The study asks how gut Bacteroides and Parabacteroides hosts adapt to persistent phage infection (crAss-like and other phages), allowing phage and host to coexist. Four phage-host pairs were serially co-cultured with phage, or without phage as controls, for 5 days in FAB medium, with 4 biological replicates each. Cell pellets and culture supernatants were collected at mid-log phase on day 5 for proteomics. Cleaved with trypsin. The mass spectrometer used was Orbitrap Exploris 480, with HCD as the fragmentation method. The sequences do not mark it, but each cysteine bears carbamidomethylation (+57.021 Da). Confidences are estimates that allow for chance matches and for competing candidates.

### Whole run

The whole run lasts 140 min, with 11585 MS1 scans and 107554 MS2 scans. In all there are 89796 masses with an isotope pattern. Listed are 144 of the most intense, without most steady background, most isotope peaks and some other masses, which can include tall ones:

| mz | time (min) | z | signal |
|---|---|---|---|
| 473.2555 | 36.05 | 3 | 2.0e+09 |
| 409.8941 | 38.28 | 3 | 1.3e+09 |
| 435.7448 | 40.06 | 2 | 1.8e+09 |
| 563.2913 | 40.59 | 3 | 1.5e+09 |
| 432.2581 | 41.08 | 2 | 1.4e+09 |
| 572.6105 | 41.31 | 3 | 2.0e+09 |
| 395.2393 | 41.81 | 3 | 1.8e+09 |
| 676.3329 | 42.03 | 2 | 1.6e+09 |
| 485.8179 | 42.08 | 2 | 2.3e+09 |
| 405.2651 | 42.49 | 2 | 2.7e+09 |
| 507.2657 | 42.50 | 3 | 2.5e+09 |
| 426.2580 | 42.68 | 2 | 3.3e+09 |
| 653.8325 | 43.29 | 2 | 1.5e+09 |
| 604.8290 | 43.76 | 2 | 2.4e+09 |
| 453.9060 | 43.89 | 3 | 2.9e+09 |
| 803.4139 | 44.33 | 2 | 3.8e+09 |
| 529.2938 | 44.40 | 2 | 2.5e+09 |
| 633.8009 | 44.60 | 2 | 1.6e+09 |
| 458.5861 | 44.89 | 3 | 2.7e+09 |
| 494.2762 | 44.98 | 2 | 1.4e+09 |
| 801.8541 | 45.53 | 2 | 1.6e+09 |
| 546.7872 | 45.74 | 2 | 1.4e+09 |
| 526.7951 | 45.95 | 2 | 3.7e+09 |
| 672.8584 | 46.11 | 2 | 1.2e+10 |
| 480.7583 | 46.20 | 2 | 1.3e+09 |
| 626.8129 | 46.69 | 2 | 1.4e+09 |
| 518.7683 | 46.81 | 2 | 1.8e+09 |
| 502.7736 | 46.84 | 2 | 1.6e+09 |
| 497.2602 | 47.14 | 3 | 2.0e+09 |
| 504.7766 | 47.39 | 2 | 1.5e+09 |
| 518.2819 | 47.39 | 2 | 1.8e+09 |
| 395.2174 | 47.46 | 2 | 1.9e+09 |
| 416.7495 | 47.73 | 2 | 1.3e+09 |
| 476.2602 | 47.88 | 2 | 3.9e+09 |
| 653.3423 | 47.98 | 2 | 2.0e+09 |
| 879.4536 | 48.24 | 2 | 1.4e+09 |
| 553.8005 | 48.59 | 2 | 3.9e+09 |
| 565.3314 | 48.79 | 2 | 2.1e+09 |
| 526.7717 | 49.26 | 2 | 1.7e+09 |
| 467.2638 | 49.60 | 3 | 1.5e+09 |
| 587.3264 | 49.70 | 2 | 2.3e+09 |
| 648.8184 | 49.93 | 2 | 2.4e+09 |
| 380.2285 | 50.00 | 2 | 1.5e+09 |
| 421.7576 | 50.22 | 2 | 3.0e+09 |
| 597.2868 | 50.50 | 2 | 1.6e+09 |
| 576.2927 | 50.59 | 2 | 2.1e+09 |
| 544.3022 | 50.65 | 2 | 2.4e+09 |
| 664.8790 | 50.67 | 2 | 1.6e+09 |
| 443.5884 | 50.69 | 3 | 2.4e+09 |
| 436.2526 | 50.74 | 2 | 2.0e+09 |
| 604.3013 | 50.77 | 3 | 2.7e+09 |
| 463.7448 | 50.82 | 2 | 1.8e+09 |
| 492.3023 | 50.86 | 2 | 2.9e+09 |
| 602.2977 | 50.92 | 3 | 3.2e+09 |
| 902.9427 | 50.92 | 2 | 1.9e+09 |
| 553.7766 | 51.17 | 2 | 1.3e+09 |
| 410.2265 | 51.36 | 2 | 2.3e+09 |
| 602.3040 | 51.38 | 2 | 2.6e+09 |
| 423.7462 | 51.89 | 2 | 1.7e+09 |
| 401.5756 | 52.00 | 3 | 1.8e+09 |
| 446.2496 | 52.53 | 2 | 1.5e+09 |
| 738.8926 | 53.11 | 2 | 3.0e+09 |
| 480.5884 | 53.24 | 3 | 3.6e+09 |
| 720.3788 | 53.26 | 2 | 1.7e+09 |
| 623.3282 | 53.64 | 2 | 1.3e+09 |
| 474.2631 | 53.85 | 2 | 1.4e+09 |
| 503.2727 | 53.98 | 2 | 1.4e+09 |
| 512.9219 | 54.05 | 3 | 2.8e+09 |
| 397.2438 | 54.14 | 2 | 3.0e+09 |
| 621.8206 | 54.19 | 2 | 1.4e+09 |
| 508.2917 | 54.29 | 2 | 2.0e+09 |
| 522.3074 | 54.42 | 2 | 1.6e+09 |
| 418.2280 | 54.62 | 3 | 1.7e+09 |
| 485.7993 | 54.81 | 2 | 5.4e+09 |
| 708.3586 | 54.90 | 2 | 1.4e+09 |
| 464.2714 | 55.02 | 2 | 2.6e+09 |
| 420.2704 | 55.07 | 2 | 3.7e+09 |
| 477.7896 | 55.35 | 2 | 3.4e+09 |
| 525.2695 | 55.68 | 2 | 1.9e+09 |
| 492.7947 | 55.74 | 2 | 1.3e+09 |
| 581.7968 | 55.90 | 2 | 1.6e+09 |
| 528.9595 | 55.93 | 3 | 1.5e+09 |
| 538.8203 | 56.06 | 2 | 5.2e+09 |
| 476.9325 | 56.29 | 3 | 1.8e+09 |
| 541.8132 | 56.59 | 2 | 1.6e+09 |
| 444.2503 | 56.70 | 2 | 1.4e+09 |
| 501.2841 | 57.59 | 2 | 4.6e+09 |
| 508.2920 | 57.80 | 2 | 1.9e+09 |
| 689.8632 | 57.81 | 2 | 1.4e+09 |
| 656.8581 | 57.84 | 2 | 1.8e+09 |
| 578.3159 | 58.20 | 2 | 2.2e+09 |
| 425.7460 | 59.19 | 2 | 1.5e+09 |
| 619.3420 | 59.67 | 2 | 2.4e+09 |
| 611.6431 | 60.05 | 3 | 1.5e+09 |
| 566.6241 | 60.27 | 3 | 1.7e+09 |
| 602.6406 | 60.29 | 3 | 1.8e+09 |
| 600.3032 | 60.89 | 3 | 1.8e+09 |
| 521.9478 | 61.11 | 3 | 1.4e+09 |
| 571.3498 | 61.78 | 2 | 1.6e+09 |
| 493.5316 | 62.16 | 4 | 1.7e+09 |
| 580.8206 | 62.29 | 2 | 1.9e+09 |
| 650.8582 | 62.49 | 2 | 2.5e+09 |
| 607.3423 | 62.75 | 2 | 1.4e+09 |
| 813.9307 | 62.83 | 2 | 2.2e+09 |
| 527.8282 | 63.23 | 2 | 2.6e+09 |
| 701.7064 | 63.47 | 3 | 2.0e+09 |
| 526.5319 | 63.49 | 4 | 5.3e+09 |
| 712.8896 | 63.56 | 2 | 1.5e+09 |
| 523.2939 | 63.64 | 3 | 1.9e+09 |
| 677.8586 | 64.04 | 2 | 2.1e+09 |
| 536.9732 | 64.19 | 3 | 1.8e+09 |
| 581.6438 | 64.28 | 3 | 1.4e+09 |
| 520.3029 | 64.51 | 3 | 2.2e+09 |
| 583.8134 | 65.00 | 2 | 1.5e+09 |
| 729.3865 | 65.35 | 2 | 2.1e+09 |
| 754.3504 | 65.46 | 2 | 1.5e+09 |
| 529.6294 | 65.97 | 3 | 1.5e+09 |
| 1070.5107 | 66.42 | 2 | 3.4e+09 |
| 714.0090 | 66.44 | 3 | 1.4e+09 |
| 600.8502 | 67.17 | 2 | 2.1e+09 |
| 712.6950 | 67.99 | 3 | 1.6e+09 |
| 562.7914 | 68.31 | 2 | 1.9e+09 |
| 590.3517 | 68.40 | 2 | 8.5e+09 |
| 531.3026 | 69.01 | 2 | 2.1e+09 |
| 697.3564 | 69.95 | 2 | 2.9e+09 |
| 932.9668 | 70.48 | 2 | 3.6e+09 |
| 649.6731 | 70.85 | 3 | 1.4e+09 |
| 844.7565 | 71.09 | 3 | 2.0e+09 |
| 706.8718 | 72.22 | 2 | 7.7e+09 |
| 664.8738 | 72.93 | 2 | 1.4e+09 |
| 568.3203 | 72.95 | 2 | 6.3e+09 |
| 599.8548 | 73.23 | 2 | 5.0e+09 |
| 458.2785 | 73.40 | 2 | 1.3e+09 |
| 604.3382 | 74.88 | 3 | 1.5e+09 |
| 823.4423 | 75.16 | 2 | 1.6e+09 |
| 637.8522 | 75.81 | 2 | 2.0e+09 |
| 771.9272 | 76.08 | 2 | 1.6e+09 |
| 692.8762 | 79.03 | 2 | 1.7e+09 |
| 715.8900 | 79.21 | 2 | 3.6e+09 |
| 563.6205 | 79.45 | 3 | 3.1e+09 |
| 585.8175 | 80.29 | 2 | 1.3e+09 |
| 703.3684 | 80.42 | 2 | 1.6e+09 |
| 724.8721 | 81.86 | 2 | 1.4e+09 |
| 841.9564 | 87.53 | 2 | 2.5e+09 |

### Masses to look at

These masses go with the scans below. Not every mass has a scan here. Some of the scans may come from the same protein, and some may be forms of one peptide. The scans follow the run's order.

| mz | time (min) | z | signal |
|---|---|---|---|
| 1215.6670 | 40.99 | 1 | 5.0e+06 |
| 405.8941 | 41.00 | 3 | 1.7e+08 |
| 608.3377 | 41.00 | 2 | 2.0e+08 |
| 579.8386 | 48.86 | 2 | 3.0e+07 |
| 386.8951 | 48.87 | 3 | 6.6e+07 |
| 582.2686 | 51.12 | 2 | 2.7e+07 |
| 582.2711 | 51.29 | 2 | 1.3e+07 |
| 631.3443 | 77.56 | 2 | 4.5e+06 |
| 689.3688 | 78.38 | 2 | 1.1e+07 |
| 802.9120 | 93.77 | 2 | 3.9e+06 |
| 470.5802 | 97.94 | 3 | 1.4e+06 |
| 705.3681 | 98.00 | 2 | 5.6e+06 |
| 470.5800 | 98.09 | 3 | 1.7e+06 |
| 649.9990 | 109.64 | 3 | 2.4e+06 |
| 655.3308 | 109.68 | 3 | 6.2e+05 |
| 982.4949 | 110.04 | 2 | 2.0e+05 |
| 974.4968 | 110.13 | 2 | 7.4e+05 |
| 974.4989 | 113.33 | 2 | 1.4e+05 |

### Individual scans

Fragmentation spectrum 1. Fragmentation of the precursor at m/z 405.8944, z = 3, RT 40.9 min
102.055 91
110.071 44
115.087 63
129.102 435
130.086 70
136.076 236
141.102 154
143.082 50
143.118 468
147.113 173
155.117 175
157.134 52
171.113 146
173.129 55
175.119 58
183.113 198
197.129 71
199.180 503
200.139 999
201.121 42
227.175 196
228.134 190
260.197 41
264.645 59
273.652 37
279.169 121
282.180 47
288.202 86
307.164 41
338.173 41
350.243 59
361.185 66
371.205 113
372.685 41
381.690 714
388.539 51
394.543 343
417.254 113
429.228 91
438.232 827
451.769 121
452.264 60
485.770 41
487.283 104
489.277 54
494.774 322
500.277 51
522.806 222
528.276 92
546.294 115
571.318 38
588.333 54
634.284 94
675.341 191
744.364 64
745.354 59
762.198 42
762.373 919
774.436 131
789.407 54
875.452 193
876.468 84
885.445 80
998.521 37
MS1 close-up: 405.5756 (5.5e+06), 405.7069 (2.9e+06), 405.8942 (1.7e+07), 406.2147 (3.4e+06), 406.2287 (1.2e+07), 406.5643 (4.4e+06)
Possible sequences:
#1 NIILSEENRK: very high
Fragment assignments: 200.139 = a(2), 762.373 = y(6), 438.232 = y(7)++, 381.690 = y(6)++, 199.180 = internal II-CO, 129.102 = y(1)-H2O, 494.774 = y(8)++, 183.113 = internal LS-H2O, 227.175 = internal II, 875.452 = y(7), 675.341 = y(5), 228.134 = b(2), 147.113 = y(1), 546.294 = y(4), 417.254 = y(3), 102.055 = immonium E, 429.228 = y(7)-H2O++, 130.086 = y(1)-NH3, 744.364 = y(6)-H2O, 264.645 = y(4)-H2O++, 745.354 = y(6)-NH3, 173.129 = internal LS-CO, 201.121 = internal LS, 372.685 = y(6)-H2O++, 485.770 = y(8)-H2O++, 338.173 = y(5)++, 273.652 = y(4)++

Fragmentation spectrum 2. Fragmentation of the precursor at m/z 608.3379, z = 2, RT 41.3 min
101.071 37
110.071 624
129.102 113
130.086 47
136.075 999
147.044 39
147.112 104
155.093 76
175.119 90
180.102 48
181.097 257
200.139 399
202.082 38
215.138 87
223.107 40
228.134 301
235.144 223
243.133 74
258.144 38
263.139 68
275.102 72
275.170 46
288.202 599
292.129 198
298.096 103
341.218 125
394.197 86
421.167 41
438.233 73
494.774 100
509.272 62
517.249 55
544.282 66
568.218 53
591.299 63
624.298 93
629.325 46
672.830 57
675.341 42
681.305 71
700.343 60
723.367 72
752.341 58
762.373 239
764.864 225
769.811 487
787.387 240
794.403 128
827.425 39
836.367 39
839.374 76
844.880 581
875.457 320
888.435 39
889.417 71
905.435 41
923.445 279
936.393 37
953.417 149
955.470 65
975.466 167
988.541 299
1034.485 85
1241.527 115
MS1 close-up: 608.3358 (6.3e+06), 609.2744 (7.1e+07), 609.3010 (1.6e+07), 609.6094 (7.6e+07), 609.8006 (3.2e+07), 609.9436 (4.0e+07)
Same neutral mass as scan 1, in a different charge state and at about the same time. Recurring here: that scan's b(2), y(1), y(5), y(6), y(7), y(7)++ and y(8)++.
Possible sequences:
#1 NIILSEENRK: very high
Fragment assignments: 200.139 = a(2), 875.457 = y(7), 228.134 = b(2), 988.541 = y(8), 762.373 = y(6), 341.218 = b(3), 129.102 = y(1)-H2O, 147.112 = y(1), 494.774 = y(8)++, 438.233 = y(7)++, 130.086 = y(1)-NH3, 675.341 = y(5)
Likely interfering peptide: YQEAVDAYQK (2+, m/z 607.79): 275.170 = y(2), 292.129 = b(2), 509.272 = y(4), 624.298 = y(5), 723.367 = y(6), 794.403 = y(7), 923.445 = y(8)

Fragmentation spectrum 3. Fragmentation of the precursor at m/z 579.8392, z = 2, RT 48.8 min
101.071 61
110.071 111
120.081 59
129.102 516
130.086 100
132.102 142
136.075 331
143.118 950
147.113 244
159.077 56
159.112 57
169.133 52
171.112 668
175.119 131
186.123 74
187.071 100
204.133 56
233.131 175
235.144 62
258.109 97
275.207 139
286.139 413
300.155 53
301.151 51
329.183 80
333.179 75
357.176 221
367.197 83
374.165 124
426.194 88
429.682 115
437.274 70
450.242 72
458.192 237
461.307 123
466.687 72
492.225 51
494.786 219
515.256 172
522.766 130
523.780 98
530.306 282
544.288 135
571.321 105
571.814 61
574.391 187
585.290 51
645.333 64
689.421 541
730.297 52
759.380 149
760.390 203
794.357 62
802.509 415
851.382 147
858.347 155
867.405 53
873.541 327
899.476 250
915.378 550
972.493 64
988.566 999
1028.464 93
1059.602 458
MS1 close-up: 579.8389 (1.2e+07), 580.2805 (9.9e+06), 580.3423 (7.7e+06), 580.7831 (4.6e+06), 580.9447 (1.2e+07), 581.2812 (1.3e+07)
Possible sequences:
#1 VADAIDLSVKK: very high
Fragment assignments: 988.566 = y(9), 143.118 = a(2), 171.112 = b(2), 689.421 = y(6), 129.102 = y(1)-H2O, 1059.602 = y(10), 802.509 = y(7), 286.139 = b(3), 873.541 = y(8), 530.306 = y(10)++, 147.113 = y(1), 357.176 = b(4), 494.786 = y(9)++, 574.391 = y(5), 275.207 = y(2), 461.307 = y(4), 571.321 = prec-NH3++, 187.071 = internal AD, 130.086 = y(1)-NH3, 258.109 = internal ADA, 329.183 = a(4), 437.274 = y(8)++, 159.077 = internal AD-CO, 300.155 = internal DAI, 585.290 = b(6)

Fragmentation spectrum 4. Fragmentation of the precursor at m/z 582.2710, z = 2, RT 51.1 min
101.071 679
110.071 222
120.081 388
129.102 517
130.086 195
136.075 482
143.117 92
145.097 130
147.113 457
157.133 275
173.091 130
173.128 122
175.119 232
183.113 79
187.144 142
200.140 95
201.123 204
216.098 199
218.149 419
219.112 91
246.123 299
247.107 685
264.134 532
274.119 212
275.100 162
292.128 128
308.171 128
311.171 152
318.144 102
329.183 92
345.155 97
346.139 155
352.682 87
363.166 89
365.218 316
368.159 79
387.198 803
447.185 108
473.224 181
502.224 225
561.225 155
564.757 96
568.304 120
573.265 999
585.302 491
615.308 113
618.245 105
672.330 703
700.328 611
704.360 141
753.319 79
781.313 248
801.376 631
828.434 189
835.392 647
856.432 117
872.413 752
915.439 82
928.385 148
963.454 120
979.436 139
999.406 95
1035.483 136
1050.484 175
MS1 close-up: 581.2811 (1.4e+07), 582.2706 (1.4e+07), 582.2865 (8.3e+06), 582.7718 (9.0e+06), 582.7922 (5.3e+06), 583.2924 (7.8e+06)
Possible sequences:
#1 QYATDGYFAK: very high
Fragment assignments: 573.265 = prec-H2O++, 872.413 = y(8), 101.071 = a(1), 801.376 = y(7), 700.328 = y(6), 264.134 = a(2), 129.102 = y(1)-H2O, 585.302 = y(5), 136.075 = immonium Y, 147.113 = y(1), 218.149 = y(2), 120.081 = immonium F, 365.218 = y(3), 781.313 = b(7)-H2O, 274.119 = b(2)-H2O, 201.123 = y(2)-NH3, 130.086 = y(1)-NH3, 275.100 = b(2)-NH3, 561.225 = b(5)-H2O, 346.139 = b(3)-NH3, 928.385 = b(8)-H2O, 1035.483 = y(9), 173.091 = internal AT, 145.097 = internal AT-CO, 292.128 = b(2), 447.185 = b(4)-NH3, 618.245 = b(6)-H2O, 345.155 = b(3)-H2O, 200.140 = y(2)-H2O, 219.112 = internal FA, 363.166 = b(3), 368.159 = internal GYF

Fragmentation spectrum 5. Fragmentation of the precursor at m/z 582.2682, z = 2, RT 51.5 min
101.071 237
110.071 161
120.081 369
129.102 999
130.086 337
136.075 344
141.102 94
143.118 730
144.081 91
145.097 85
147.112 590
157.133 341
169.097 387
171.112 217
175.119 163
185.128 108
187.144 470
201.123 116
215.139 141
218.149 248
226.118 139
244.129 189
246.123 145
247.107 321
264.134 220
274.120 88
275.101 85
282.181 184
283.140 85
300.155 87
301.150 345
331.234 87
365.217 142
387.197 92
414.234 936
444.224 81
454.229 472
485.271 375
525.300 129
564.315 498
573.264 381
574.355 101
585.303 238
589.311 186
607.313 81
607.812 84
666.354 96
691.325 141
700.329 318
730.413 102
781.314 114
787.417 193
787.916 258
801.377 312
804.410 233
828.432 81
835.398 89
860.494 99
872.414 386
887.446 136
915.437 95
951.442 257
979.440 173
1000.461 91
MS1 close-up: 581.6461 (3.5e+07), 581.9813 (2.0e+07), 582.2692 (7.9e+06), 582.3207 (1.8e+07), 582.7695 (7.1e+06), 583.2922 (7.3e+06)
The same precursor as scan 4 and at about the same time. Shared peaks include scan 4's y(1), y(2), y(3), y(5), y(6), y(7) and y(8).
Possible sequences:
#1 QYATDGYFAK: high
Fragment assignments: 129.102 = y(1)-H2O, 147.112 = y(1), 872.414 = y(8), 573.264 = prec-H2O++, 120.081 = immonium F, 136.075 = immonium Y, 130.086 = y(1)-NH3, 700.329 = y(6), 801.377 = y(7), 218.149 = y(2), 585.303 = y(5), 101.071 = a(1), 264.134 = a(2), 365.217 = y(3), 201.123 = y(2)-NH3, 781.314 = b(7)-H2O, 274.120 = b(2)-H2O, 275.101 = b(2)-NH3

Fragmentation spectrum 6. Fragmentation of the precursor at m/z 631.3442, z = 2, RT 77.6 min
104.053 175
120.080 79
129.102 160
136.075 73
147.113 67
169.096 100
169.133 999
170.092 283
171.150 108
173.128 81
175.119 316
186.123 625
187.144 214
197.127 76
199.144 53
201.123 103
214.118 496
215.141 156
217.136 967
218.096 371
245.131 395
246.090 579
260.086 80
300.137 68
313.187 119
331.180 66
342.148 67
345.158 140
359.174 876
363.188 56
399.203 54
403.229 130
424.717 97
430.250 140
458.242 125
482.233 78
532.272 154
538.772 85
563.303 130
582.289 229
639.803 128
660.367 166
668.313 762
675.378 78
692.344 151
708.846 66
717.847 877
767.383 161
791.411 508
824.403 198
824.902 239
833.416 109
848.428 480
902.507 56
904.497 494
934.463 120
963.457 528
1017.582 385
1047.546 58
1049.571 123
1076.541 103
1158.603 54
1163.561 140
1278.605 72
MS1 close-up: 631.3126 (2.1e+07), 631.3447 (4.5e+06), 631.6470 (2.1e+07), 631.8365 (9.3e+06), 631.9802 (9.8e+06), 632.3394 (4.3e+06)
Possible sequences:
#1 LTLTGNLGDVMK: high
Fragment assignments: 187.144 = a(2), 104.053 = immonium M, 129.102 = y(1)-H2O, 215.141 = b(2), 934.463 = y(9), 833.416 = y(8), 197.127 = b(2)-H2O, 147.113 = y(1), 1047.546 = y(10)
Likely interfering peptide: LMNVVGDSIDGMKELDR (3+, m/z 631.31): 175.119 = y(1), 245.131 = b(2), 359.174 = b(3), 403.229 = y(3), 458.242 = b(4), 532.272 = y(4), 660.367 = y(5), 848.428 = y(7), 963.457 = y(8), 1076.541 = y(9), 1163.561 = y(10)

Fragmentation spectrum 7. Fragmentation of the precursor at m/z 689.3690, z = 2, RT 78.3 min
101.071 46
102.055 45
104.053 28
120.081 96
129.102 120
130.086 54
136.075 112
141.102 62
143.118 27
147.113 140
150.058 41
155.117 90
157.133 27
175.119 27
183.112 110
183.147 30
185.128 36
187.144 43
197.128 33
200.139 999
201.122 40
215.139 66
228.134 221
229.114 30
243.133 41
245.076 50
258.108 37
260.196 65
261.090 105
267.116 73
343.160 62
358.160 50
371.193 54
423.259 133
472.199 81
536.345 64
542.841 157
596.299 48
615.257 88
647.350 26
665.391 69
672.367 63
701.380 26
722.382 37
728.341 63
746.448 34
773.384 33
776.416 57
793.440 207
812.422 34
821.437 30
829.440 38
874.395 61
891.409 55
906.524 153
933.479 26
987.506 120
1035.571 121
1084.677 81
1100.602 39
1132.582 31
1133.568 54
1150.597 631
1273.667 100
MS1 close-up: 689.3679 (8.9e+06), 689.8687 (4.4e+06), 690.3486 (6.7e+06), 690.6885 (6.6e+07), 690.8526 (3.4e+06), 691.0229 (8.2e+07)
Possible sequences:
#1 NIDEIQEIYLK: very high
Fragment assignments: 200.139 = a(2), 1150.597 = y(9), 228.134 = b(2), 793.440 = y(6), 906.524 = y(7), 147.113 = y(1), 423.259 = y(3), 1035.571 = y(8), 129.102 = y(1)-H2O, 136.075 = immonium Y, 472.199 = b(4), 665.391 = y(5), 215.139 = internal EI-CO, 260.196 = y(2), 536.345 = y(4), 343.160 = b(3), 776.416 = y(6)-NH3, 1133.568 = y(9)-NH3, 371.193 = internal EIQ, 130.086 = y(1)-NH3, 245.076 = internal DE, 358.160 = internal IDE, 101.071 = immonium Q, 102.055 = immonium E, 243.133 = internal EI, 258.108 = internal QE, 1132.582 = y(9)-H2O

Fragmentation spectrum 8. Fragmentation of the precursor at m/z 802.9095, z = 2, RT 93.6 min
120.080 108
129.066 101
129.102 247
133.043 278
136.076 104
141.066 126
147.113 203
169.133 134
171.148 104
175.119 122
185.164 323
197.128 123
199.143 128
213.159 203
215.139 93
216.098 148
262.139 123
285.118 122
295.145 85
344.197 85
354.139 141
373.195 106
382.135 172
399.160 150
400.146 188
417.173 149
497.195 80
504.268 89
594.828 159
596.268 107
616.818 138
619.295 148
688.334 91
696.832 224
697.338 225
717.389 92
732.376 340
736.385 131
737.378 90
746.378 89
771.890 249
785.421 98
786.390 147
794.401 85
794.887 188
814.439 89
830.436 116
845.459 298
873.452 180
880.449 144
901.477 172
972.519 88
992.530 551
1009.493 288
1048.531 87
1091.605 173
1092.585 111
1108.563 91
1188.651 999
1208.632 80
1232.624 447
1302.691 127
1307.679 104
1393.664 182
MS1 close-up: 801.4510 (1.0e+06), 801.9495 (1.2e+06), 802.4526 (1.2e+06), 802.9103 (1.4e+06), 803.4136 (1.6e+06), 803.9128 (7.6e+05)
Possible sequences:
#1 AGSSNPVFILDEIDK: very high
Fragment assignments: 1188.651 = y(10), 992.530 = y(8), 732.376 = y(6), 845.459 = y(7), 129.102 = y(1)-H2O, 147.113 = y(1), 400.146 = b(5)-NH3, 873.452 = b(9), 1091.605 = y(9), 594.828 = y(10)++, 399.160 = b(5)-H2O, 417.173 = b(5), 216.098 = b(3), 619.295 = y(5), 169.133 = internal PV-CO, 1302.691 = y(11), 197.128 = internal PV, 262.139 = y(2), 285.118 = b(4)-H2O, 120.080 = immonium F, 596.268 = b(7)-NH3, 129.066 = b(2), 504.268 = y(4), 344.197 = internal PVF, 794.401 = prec-NH3++, 497.195 = b(6)-NH3

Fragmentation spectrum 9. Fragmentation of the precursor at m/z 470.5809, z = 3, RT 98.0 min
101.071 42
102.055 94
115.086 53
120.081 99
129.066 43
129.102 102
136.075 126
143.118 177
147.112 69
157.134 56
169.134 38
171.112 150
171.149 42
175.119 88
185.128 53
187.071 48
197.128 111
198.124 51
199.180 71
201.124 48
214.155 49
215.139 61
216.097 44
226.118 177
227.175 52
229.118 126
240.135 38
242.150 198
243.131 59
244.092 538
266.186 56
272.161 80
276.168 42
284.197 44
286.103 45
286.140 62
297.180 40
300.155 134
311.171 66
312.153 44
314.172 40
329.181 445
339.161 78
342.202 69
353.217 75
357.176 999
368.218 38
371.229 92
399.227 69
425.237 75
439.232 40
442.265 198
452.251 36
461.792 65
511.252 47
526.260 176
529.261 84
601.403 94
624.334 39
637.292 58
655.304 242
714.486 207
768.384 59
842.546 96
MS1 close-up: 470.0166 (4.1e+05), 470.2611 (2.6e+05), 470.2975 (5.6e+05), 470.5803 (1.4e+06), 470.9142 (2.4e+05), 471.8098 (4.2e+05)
Possible sequences:
#1 NTLEAIIESYTR: very high
Fragment assignments: 329.181 = b(3), 655.304 = y(5), 526.260 = y(4), 136.075 = immonium Y, 102.055 = immonium E, 175.119 = y(1), 529.261 = b(5), 311.171 = b(3)-H2O, 768.384 = y(6), 637.292 = y(5)-H2O, 511.252 = b(5)-H2O, 312.153 = b(3)-NH3, 216.097 = b(2), 276.168 = y(2), 314.172 = internal LEA, 439.232 = y(3), 624.334 = b(6)-H2O

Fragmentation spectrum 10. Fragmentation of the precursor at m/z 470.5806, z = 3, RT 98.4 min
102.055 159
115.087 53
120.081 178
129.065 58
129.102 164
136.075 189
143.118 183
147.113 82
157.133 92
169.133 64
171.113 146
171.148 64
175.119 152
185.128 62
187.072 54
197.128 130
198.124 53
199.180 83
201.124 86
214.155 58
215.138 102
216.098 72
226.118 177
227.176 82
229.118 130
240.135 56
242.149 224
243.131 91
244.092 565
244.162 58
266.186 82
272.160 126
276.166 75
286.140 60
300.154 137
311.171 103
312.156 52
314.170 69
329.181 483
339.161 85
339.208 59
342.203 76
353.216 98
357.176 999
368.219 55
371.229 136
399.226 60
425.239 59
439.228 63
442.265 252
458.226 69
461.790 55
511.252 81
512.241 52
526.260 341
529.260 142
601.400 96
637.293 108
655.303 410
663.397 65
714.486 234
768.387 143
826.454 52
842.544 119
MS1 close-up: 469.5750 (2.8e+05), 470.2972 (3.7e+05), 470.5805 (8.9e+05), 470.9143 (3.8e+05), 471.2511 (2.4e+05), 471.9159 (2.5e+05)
Same precursor as scan 9 and at about the same time. Recurring here: that scan's b(3), b(5), y(1), y(2), y(3), y(4), y(5) and y(6).
Possible sequences:
#1 NTLEAIIESYTR: very high
Fragment assignments: 329.181 = b(3), 655.303 = y(5), 526.260 = y(4), 136.075 = immonium Y, 102.055 = immonium E, 175.119 = y(1), 768.387 = y(6), 529.260 = b(5), 637.293 = y(5)-H2O, 311.171 = b(3)-H2O, 511.252 = b(5)-H2O, 276.166 = y(2), 216.098 = b(2), 314.170 = internal LEA, 458.226 = b(4), 439.228 = y(3), 312.156 = b(3)-NH3

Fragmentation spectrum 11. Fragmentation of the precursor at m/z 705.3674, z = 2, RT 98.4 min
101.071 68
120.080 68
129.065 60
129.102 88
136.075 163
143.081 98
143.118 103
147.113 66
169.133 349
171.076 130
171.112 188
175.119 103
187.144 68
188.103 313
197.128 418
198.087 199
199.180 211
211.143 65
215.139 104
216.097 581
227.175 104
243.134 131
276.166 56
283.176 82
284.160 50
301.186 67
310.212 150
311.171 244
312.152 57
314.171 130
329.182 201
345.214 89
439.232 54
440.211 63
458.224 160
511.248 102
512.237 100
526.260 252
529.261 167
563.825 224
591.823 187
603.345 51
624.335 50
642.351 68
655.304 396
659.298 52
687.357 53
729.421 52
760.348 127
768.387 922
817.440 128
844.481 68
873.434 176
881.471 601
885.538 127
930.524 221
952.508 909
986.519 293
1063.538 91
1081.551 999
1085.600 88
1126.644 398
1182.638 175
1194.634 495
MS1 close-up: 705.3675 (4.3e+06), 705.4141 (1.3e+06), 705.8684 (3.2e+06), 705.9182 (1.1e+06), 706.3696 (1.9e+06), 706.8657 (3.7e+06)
Same neutral mass as scan 10, in a different charge state and at about the same time. Shared peaks include that scan's b(4), b(5), y(1), y(2), y(3), y(4), y(5) and y(6).
Possible sequences:
#1 NTLEAIIESYTR: very high
Fragment assignments: 1081.551 = y(9), 768.387 = y(6), 952.508 = y(8), 881.471 = y(7), 216.097 = b(2), 1194.634 = y(10), 197.128 = internal TL-H2O, 655.304 = y(5), 188.103 = a(2), 526.260 = y(4), 311.171 = b(3)-H2O, 329.182 = b(3), 198.087 = b(2)-H2O, 529.261 = b(5), 136.075 = immonium Y, 458.224 = b(4), 243.134 = internal LE, 314.171 = internal LEA, 215.139 = internal TL, 175.119 = y(1), 511.248 = b(5)-H2O, 512.237 = b(5)-NH3, 1063.538 = y(9)-H2O, 642.351 = b(6), 187.144 = internal TL-CO, 301.186 = a(3), 440.211 = b(4)-H2O, 312.152 = b(3)-NH3, 276.166 = y(2), 439.232 = y(3), 624.335 = b(6)-H2O
Likely interfering peptide: ILPVIITYYADK (2+, m/z 704.91): 147.113 = y(1), 227.175 = b(2), 659.298 = y(5), 760.348 = y(6), 873.434 = y(7), 986.519 = y(8), 1182.638 = y(10)

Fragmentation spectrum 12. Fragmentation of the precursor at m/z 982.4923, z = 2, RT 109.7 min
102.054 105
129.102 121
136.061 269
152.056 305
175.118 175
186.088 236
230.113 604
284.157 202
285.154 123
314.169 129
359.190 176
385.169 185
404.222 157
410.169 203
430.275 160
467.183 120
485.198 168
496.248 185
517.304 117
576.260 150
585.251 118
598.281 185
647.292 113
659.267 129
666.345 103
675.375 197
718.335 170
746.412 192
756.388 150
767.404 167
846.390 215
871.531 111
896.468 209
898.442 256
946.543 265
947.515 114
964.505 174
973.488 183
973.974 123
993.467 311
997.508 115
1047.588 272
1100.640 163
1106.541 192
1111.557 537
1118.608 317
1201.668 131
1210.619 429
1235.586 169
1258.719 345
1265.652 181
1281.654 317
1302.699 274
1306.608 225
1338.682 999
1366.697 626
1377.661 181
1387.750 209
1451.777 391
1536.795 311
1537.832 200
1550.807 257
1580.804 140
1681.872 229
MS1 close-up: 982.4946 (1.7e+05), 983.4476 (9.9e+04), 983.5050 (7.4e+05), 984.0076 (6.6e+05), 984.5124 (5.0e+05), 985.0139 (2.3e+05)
Possible sequences:
#1 DGPSAGITM[+15.9949]ATSLASALTQR: very high
Fragment assignments: 1366.697 = y(13), 230.113 = internal ASA, 1118.608 = y(11), 1536.795 = y(15), 1302.699 = y(13)-CH4SO, 1047.588 = y(10), 946.543 = y(9), 896.468 = y(18)++, 410.169 = b(5)-H2O, 675.375 = y(6), 746.412 = y(7), 598.281 = b(7), 973.488 = prec-H2O++, 1265.652 = y(12), 359.190 = internal SLAS, 175.118 = y(1), 485.198 = b(6), 404.222 = y(3), 973.974 = prec-NH3++, 467.183 = b(6)-H2O, 517.304 = y(4)

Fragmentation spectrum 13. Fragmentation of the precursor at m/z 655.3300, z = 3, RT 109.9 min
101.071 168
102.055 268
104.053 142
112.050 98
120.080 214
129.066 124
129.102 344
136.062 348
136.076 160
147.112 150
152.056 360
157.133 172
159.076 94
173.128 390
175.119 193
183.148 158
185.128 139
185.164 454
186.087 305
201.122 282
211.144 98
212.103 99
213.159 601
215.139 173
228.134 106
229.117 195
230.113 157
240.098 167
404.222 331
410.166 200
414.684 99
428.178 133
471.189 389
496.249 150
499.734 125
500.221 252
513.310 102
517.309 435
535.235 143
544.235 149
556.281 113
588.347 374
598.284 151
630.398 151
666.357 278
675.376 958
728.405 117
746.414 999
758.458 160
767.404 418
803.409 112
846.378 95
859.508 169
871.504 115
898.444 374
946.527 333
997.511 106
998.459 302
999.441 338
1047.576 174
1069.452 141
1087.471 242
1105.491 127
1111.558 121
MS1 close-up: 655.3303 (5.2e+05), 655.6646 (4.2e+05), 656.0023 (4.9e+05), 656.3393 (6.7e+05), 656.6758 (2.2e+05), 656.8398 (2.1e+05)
The same neutral mass as scan 12, at another charge and at about the same time. Recurring here: scan 12's b(7), y(1), y(3), y(4), y(6), y(7), y(9) and y(10).
Possible sequences:
#1 DGPSAGITM[+15.9949]ATSLASALTQR: very high
Fragment assignments: 746.414 = y(7), 675.376 = y(6), 517.309 = y(4), 588.347 = y(5), 946.527 = y(9), 404.222 = y(3), 1087.471 = b(12)-H2O, 410.166 = b(5)-H2O, 175.119 = y(1), 1047.576 = y(10), 859.508 = y(8), 101.071 = immonium Q, 230.113 = internal ASA, 598.284 = b(7), 104.053 = immonium M, 428.178 = b(5), 1105.491 = b(12), 728.405 = y(7)-H2O, 212.103 = internal ASA-H2O, 846.378 = b(9)
Likely interfering peptide: GQVTELGAVNVMTGIYTGR (3+, m/z 656.00): 186.087 = b(2), 496.249 = y(4), 666.357 = y(6), 767.404 = y(7), 898.444 = y(8), 997.511 = y(9), 1111.558 = y(10)

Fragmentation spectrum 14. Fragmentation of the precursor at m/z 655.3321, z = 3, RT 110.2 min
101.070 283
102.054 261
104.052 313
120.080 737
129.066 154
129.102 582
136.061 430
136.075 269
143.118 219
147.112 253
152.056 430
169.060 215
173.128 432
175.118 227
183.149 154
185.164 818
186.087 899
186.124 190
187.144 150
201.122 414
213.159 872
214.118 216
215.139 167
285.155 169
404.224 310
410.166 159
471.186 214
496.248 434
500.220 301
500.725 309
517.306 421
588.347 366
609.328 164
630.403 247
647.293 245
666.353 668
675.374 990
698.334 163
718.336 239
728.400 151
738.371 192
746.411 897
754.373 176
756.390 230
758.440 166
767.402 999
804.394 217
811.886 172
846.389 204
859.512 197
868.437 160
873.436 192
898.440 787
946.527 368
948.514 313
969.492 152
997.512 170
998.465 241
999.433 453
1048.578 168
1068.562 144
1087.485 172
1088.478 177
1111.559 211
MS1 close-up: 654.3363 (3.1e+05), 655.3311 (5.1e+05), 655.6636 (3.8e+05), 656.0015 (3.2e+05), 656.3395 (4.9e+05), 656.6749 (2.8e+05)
Same neutral mass as scan 12, in a different charge state. The peaks in common include that scan's y(1), y(3), y(4), y(6), y(7) and y(9).
Possible sequences:
#1 DGPSAGITM[+15.9949]ATSLASALTQR: high
Fragment assignments: 675.374 = y(6), 746.411 = y(7), 517.306 = y(4), 946.527 = y(9), 588.347 = y(5), 104.052 = immonium M, 404.224 = y(3), 101.070 = immonium Q, 175.118 = y(1), 410.166 = b(5)-H2O, 728.400 = y(7)-H2O
Likely interfering peptide: GQVTELGAVNVMTGIYTGR (3+, m/z 656.01): 186.087 = b(2), 285.155 = b(3), 496.248 = y(4), 609.328 = y(5), 666.353 = y(6), 756.390 = b(8), 767.402 = y(7), 898.440 = y(8), 969.492 = b(10), 997.512 = y(9), 1068.562 = b(11), 1111.559 = y(10)

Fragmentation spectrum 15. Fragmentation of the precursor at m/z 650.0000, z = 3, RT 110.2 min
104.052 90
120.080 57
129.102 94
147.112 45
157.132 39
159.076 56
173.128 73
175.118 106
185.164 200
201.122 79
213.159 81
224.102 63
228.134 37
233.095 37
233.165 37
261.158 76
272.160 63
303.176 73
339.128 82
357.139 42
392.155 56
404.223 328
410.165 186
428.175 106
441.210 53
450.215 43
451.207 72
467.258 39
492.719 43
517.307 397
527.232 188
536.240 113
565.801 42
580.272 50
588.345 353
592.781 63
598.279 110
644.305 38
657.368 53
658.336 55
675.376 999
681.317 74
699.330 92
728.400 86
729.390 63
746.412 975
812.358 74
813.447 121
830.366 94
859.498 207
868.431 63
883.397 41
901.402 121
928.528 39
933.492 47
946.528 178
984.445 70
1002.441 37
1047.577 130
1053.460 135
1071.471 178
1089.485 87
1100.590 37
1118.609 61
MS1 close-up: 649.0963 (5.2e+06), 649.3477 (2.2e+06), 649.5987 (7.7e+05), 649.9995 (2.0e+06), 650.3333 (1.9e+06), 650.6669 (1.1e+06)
Compared with scan 13, this peptide measures about 15.99 Da lighter. Recurring here: that scan's y(3), y(4), y(5), y(6), y(7), y(8), y(9) and y(10). Shifted by that mass: that scan's b(12) to 1089.485.
Possible sequences:
#1 DGPSAGITMATSLASALTQR: very high
Fragment assignments: 675.376 = y(6), 746.412 = y(7), 517.307 = y(4), 588.345 = y(5), 404.223 = y(3), 859.498 = y(8), 410.165 = b(5)-H2O, 946.528 = y(9), 1071.471 = b(12)-H2O, 1047.577 = y(10), 901.402 = b(10), 598.279 = b(7), 428.175 = b(5), 175.118 = y(1), 830.366 = b(9), 699.330 = b(8), 104.052 = immonium M, 1089.485 = b(12), 728.400 = y(7)-H2O, 339.128 = b(4)-H2O, 201.122 = internal SL, 681.317 = b(8)-H2O, 812.358 = b(9)-H2O, 173.128 = internal SL-CO, 303.176 = y(2), 984.445 = b(11)-H2O, 729.390 = y(7)-NH3, 272.160 = internal GIT, 1118.609 = y(11), 159.076 = internal SA, 657.368 = y(6)-H2O, 580.272 = b(7)-H2O, 357.139 = b(4), 883.397 = b(10)-H2O, 233.095 = internal TM, 1100.590 = y(11)-H2O

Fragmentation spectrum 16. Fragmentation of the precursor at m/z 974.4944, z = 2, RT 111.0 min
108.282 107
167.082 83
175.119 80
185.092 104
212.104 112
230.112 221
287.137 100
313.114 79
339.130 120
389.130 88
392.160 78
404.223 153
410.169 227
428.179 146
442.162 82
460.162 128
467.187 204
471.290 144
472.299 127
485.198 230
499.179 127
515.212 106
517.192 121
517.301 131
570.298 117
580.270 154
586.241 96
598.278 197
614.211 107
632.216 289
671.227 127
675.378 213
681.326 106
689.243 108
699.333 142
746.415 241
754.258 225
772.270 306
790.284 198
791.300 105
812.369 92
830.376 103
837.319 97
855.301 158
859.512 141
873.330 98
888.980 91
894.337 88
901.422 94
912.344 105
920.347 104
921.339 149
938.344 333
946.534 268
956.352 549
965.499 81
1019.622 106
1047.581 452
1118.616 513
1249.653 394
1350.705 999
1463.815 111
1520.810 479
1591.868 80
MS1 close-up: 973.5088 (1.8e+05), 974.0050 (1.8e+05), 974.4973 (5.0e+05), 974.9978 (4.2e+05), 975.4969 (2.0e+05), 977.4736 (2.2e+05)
The same neutral mass as scan 15, at another charge. Shared peaks include scan 15's y(3), y(4), y(6), y(7), y(8), y(9), y(10) and y(11).
Possible sequences:
#1 DGPSAGITMATSLASALTQR: very high
Fragment assignments: 1350.705 = y(13), 1118.616 = y(11), 1520.810 = y(15), 1047.581 = y(10), 1249.653 = y(12), 946.534 = y(9), 746.415 = y(7), 485.198 = b(6), 410.169 = b(5)-H2O, 230.112 = internal TQ, 675.378 = y(6), 467.187 = b(6)-H2O, 598.278 = b(7), 580.270 = b(7)-H2O, 404.223 = y(3), 428.179 = b(5), 699.333 = b(8), 859.512 = y(8), 517.301 = y(4), 339.130 = b(4)-H2O, 212.104 = internal TQ-H2O, 1463.815 = y(14), 681.326 = b(8)-H2O, 185.092 = internal PS, 830.376 = b(9), 901.422 = b(10), 812.369 = b(9)-H2O, 167.082 = internal PS-H2O, 965.499 = prec-H2O++, 1591.868 = y(16), 175.119 = y(1)

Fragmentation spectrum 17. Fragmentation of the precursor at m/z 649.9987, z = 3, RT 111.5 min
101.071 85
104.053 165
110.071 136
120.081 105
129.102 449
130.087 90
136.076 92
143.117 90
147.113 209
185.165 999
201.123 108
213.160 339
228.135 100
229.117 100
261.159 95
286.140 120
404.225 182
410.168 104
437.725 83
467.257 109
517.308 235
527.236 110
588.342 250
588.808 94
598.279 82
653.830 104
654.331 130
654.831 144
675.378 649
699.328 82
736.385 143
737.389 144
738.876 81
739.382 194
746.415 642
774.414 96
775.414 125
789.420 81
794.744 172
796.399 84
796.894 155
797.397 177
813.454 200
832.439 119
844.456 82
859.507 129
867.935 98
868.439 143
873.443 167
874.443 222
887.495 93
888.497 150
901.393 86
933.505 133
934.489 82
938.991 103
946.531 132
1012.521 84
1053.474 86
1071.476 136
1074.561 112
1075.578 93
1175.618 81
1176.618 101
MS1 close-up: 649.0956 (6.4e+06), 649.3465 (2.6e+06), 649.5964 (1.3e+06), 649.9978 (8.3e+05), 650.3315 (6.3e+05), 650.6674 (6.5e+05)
Same neutral mass as scan 16, at another charge. Shared peaks include that scan's b(7), b(8), y(3), y(4), y(6), y(7), y(8) and y(9).
Possible sequences:
#1 DGPSAGITMATSLASALTQR: very high
Fragment assignments: 675.378 = y(6), 746.415 = y(7), 588.342 = y(5), 517.308 = y(4), 404.225 = y(3), 104.053 = immonium M, 1071.476 = b(12)-H2O, 946.531 = y(9), 859.507 = y(8), 410.168 = b(5)-H2O, 101.071 = immonium Q, 699.328 = b(8), 598.279 = b(7)

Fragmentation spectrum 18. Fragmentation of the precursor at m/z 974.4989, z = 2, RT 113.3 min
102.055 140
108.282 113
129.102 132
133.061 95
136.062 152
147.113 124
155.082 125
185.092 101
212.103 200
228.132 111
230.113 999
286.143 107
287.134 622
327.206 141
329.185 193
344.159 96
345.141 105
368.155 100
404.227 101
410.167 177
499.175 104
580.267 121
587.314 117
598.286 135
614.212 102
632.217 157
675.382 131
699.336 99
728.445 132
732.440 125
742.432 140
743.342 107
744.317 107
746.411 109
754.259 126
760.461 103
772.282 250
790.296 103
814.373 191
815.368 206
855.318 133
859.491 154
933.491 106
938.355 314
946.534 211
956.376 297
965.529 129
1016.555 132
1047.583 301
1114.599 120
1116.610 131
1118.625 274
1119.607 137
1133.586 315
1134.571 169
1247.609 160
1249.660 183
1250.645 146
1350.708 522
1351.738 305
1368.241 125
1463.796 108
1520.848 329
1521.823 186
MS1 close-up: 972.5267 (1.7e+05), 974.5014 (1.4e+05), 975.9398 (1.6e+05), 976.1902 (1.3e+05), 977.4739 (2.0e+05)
Same neutral mass as scan 15, in a different charge state, but 3 min later. Recurring here: that scan's b(7), b(8), y(3), y(6), y(7), y(9), y(10) and y(11).
Possible sequences:
#1 DGPSAGITMATSLASALTQR: high
Fragment assignments: 230.113 = internal ASA, 1350.708 = y(13), 1047.583 = y(10), 1118.625 = y(11), 946.534 = y(9), 212.103 = internal ASA-H2O, 329.185 = internal SAGI, 1249.660 = y(12), 410.167 = b(5)-H2O, 598.286 = b(7), 675.382 = y(6), 746.411 = y(7), 1463.796 = y(14), 404.227 = y(3), 699.336 = b(8)

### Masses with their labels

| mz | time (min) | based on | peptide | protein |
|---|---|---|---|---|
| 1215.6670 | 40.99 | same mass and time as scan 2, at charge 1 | NIILSEENRK | lon |
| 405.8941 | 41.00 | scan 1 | NIILSEENRK | lon |
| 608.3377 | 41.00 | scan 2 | NIILSEENRK | lon |
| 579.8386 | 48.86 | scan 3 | VADAIDLSVKK | lon |
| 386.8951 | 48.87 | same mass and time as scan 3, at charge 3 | VADAIDLSVKK | lon |
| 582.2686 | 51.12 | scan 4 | QYATDGYFAK | lon |
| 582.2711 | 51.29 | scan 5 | QYATDGYFAK | lon |
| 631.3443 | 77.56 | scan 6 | LTLTGNLGDVMK | lon |
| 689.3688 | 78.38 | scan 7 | NIDEIQEIYLK | lon |
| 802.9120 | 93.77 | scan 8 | AGSSNPVFILDEIDK | lon |
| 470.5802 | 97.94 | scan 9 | NTLEAIIESYTR | lon |
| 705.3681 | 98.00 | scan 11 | NTLEAIIESYTR | lon |
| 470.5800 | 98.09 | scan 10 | NTLEAIIESYTR | lon |
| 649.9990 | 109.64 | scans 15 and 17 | DGPSAGITMATSLASALTQR | lon |
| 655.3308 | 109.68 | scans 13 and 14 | DGPSAGITM[+15.9949]ATSLASALTQR | lon |
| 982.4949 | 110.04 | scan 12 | DGPSAGITM[+15.9949]ATSLASALTQR | lon |
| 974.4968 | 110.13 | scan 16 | DGPSAGITMATSLASALTQR | lon |
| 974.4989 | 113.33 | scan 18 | DGPSAGITMATSLASALTQR | lon |

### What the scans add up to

- Scans 1, 2, 3, 4, 5, 6, 7, 8, 9, 10, 11, 12, 13, 14, 15, 16, 17 and 18: 8 peptides of Lon protease (lon, A0AB37MGK6, Bacteroides intestinalis). These scans cover residues 444-458, 558-569, 590-599, 657-668, 709-728, 766-786 and 809-819 of its 827 residues.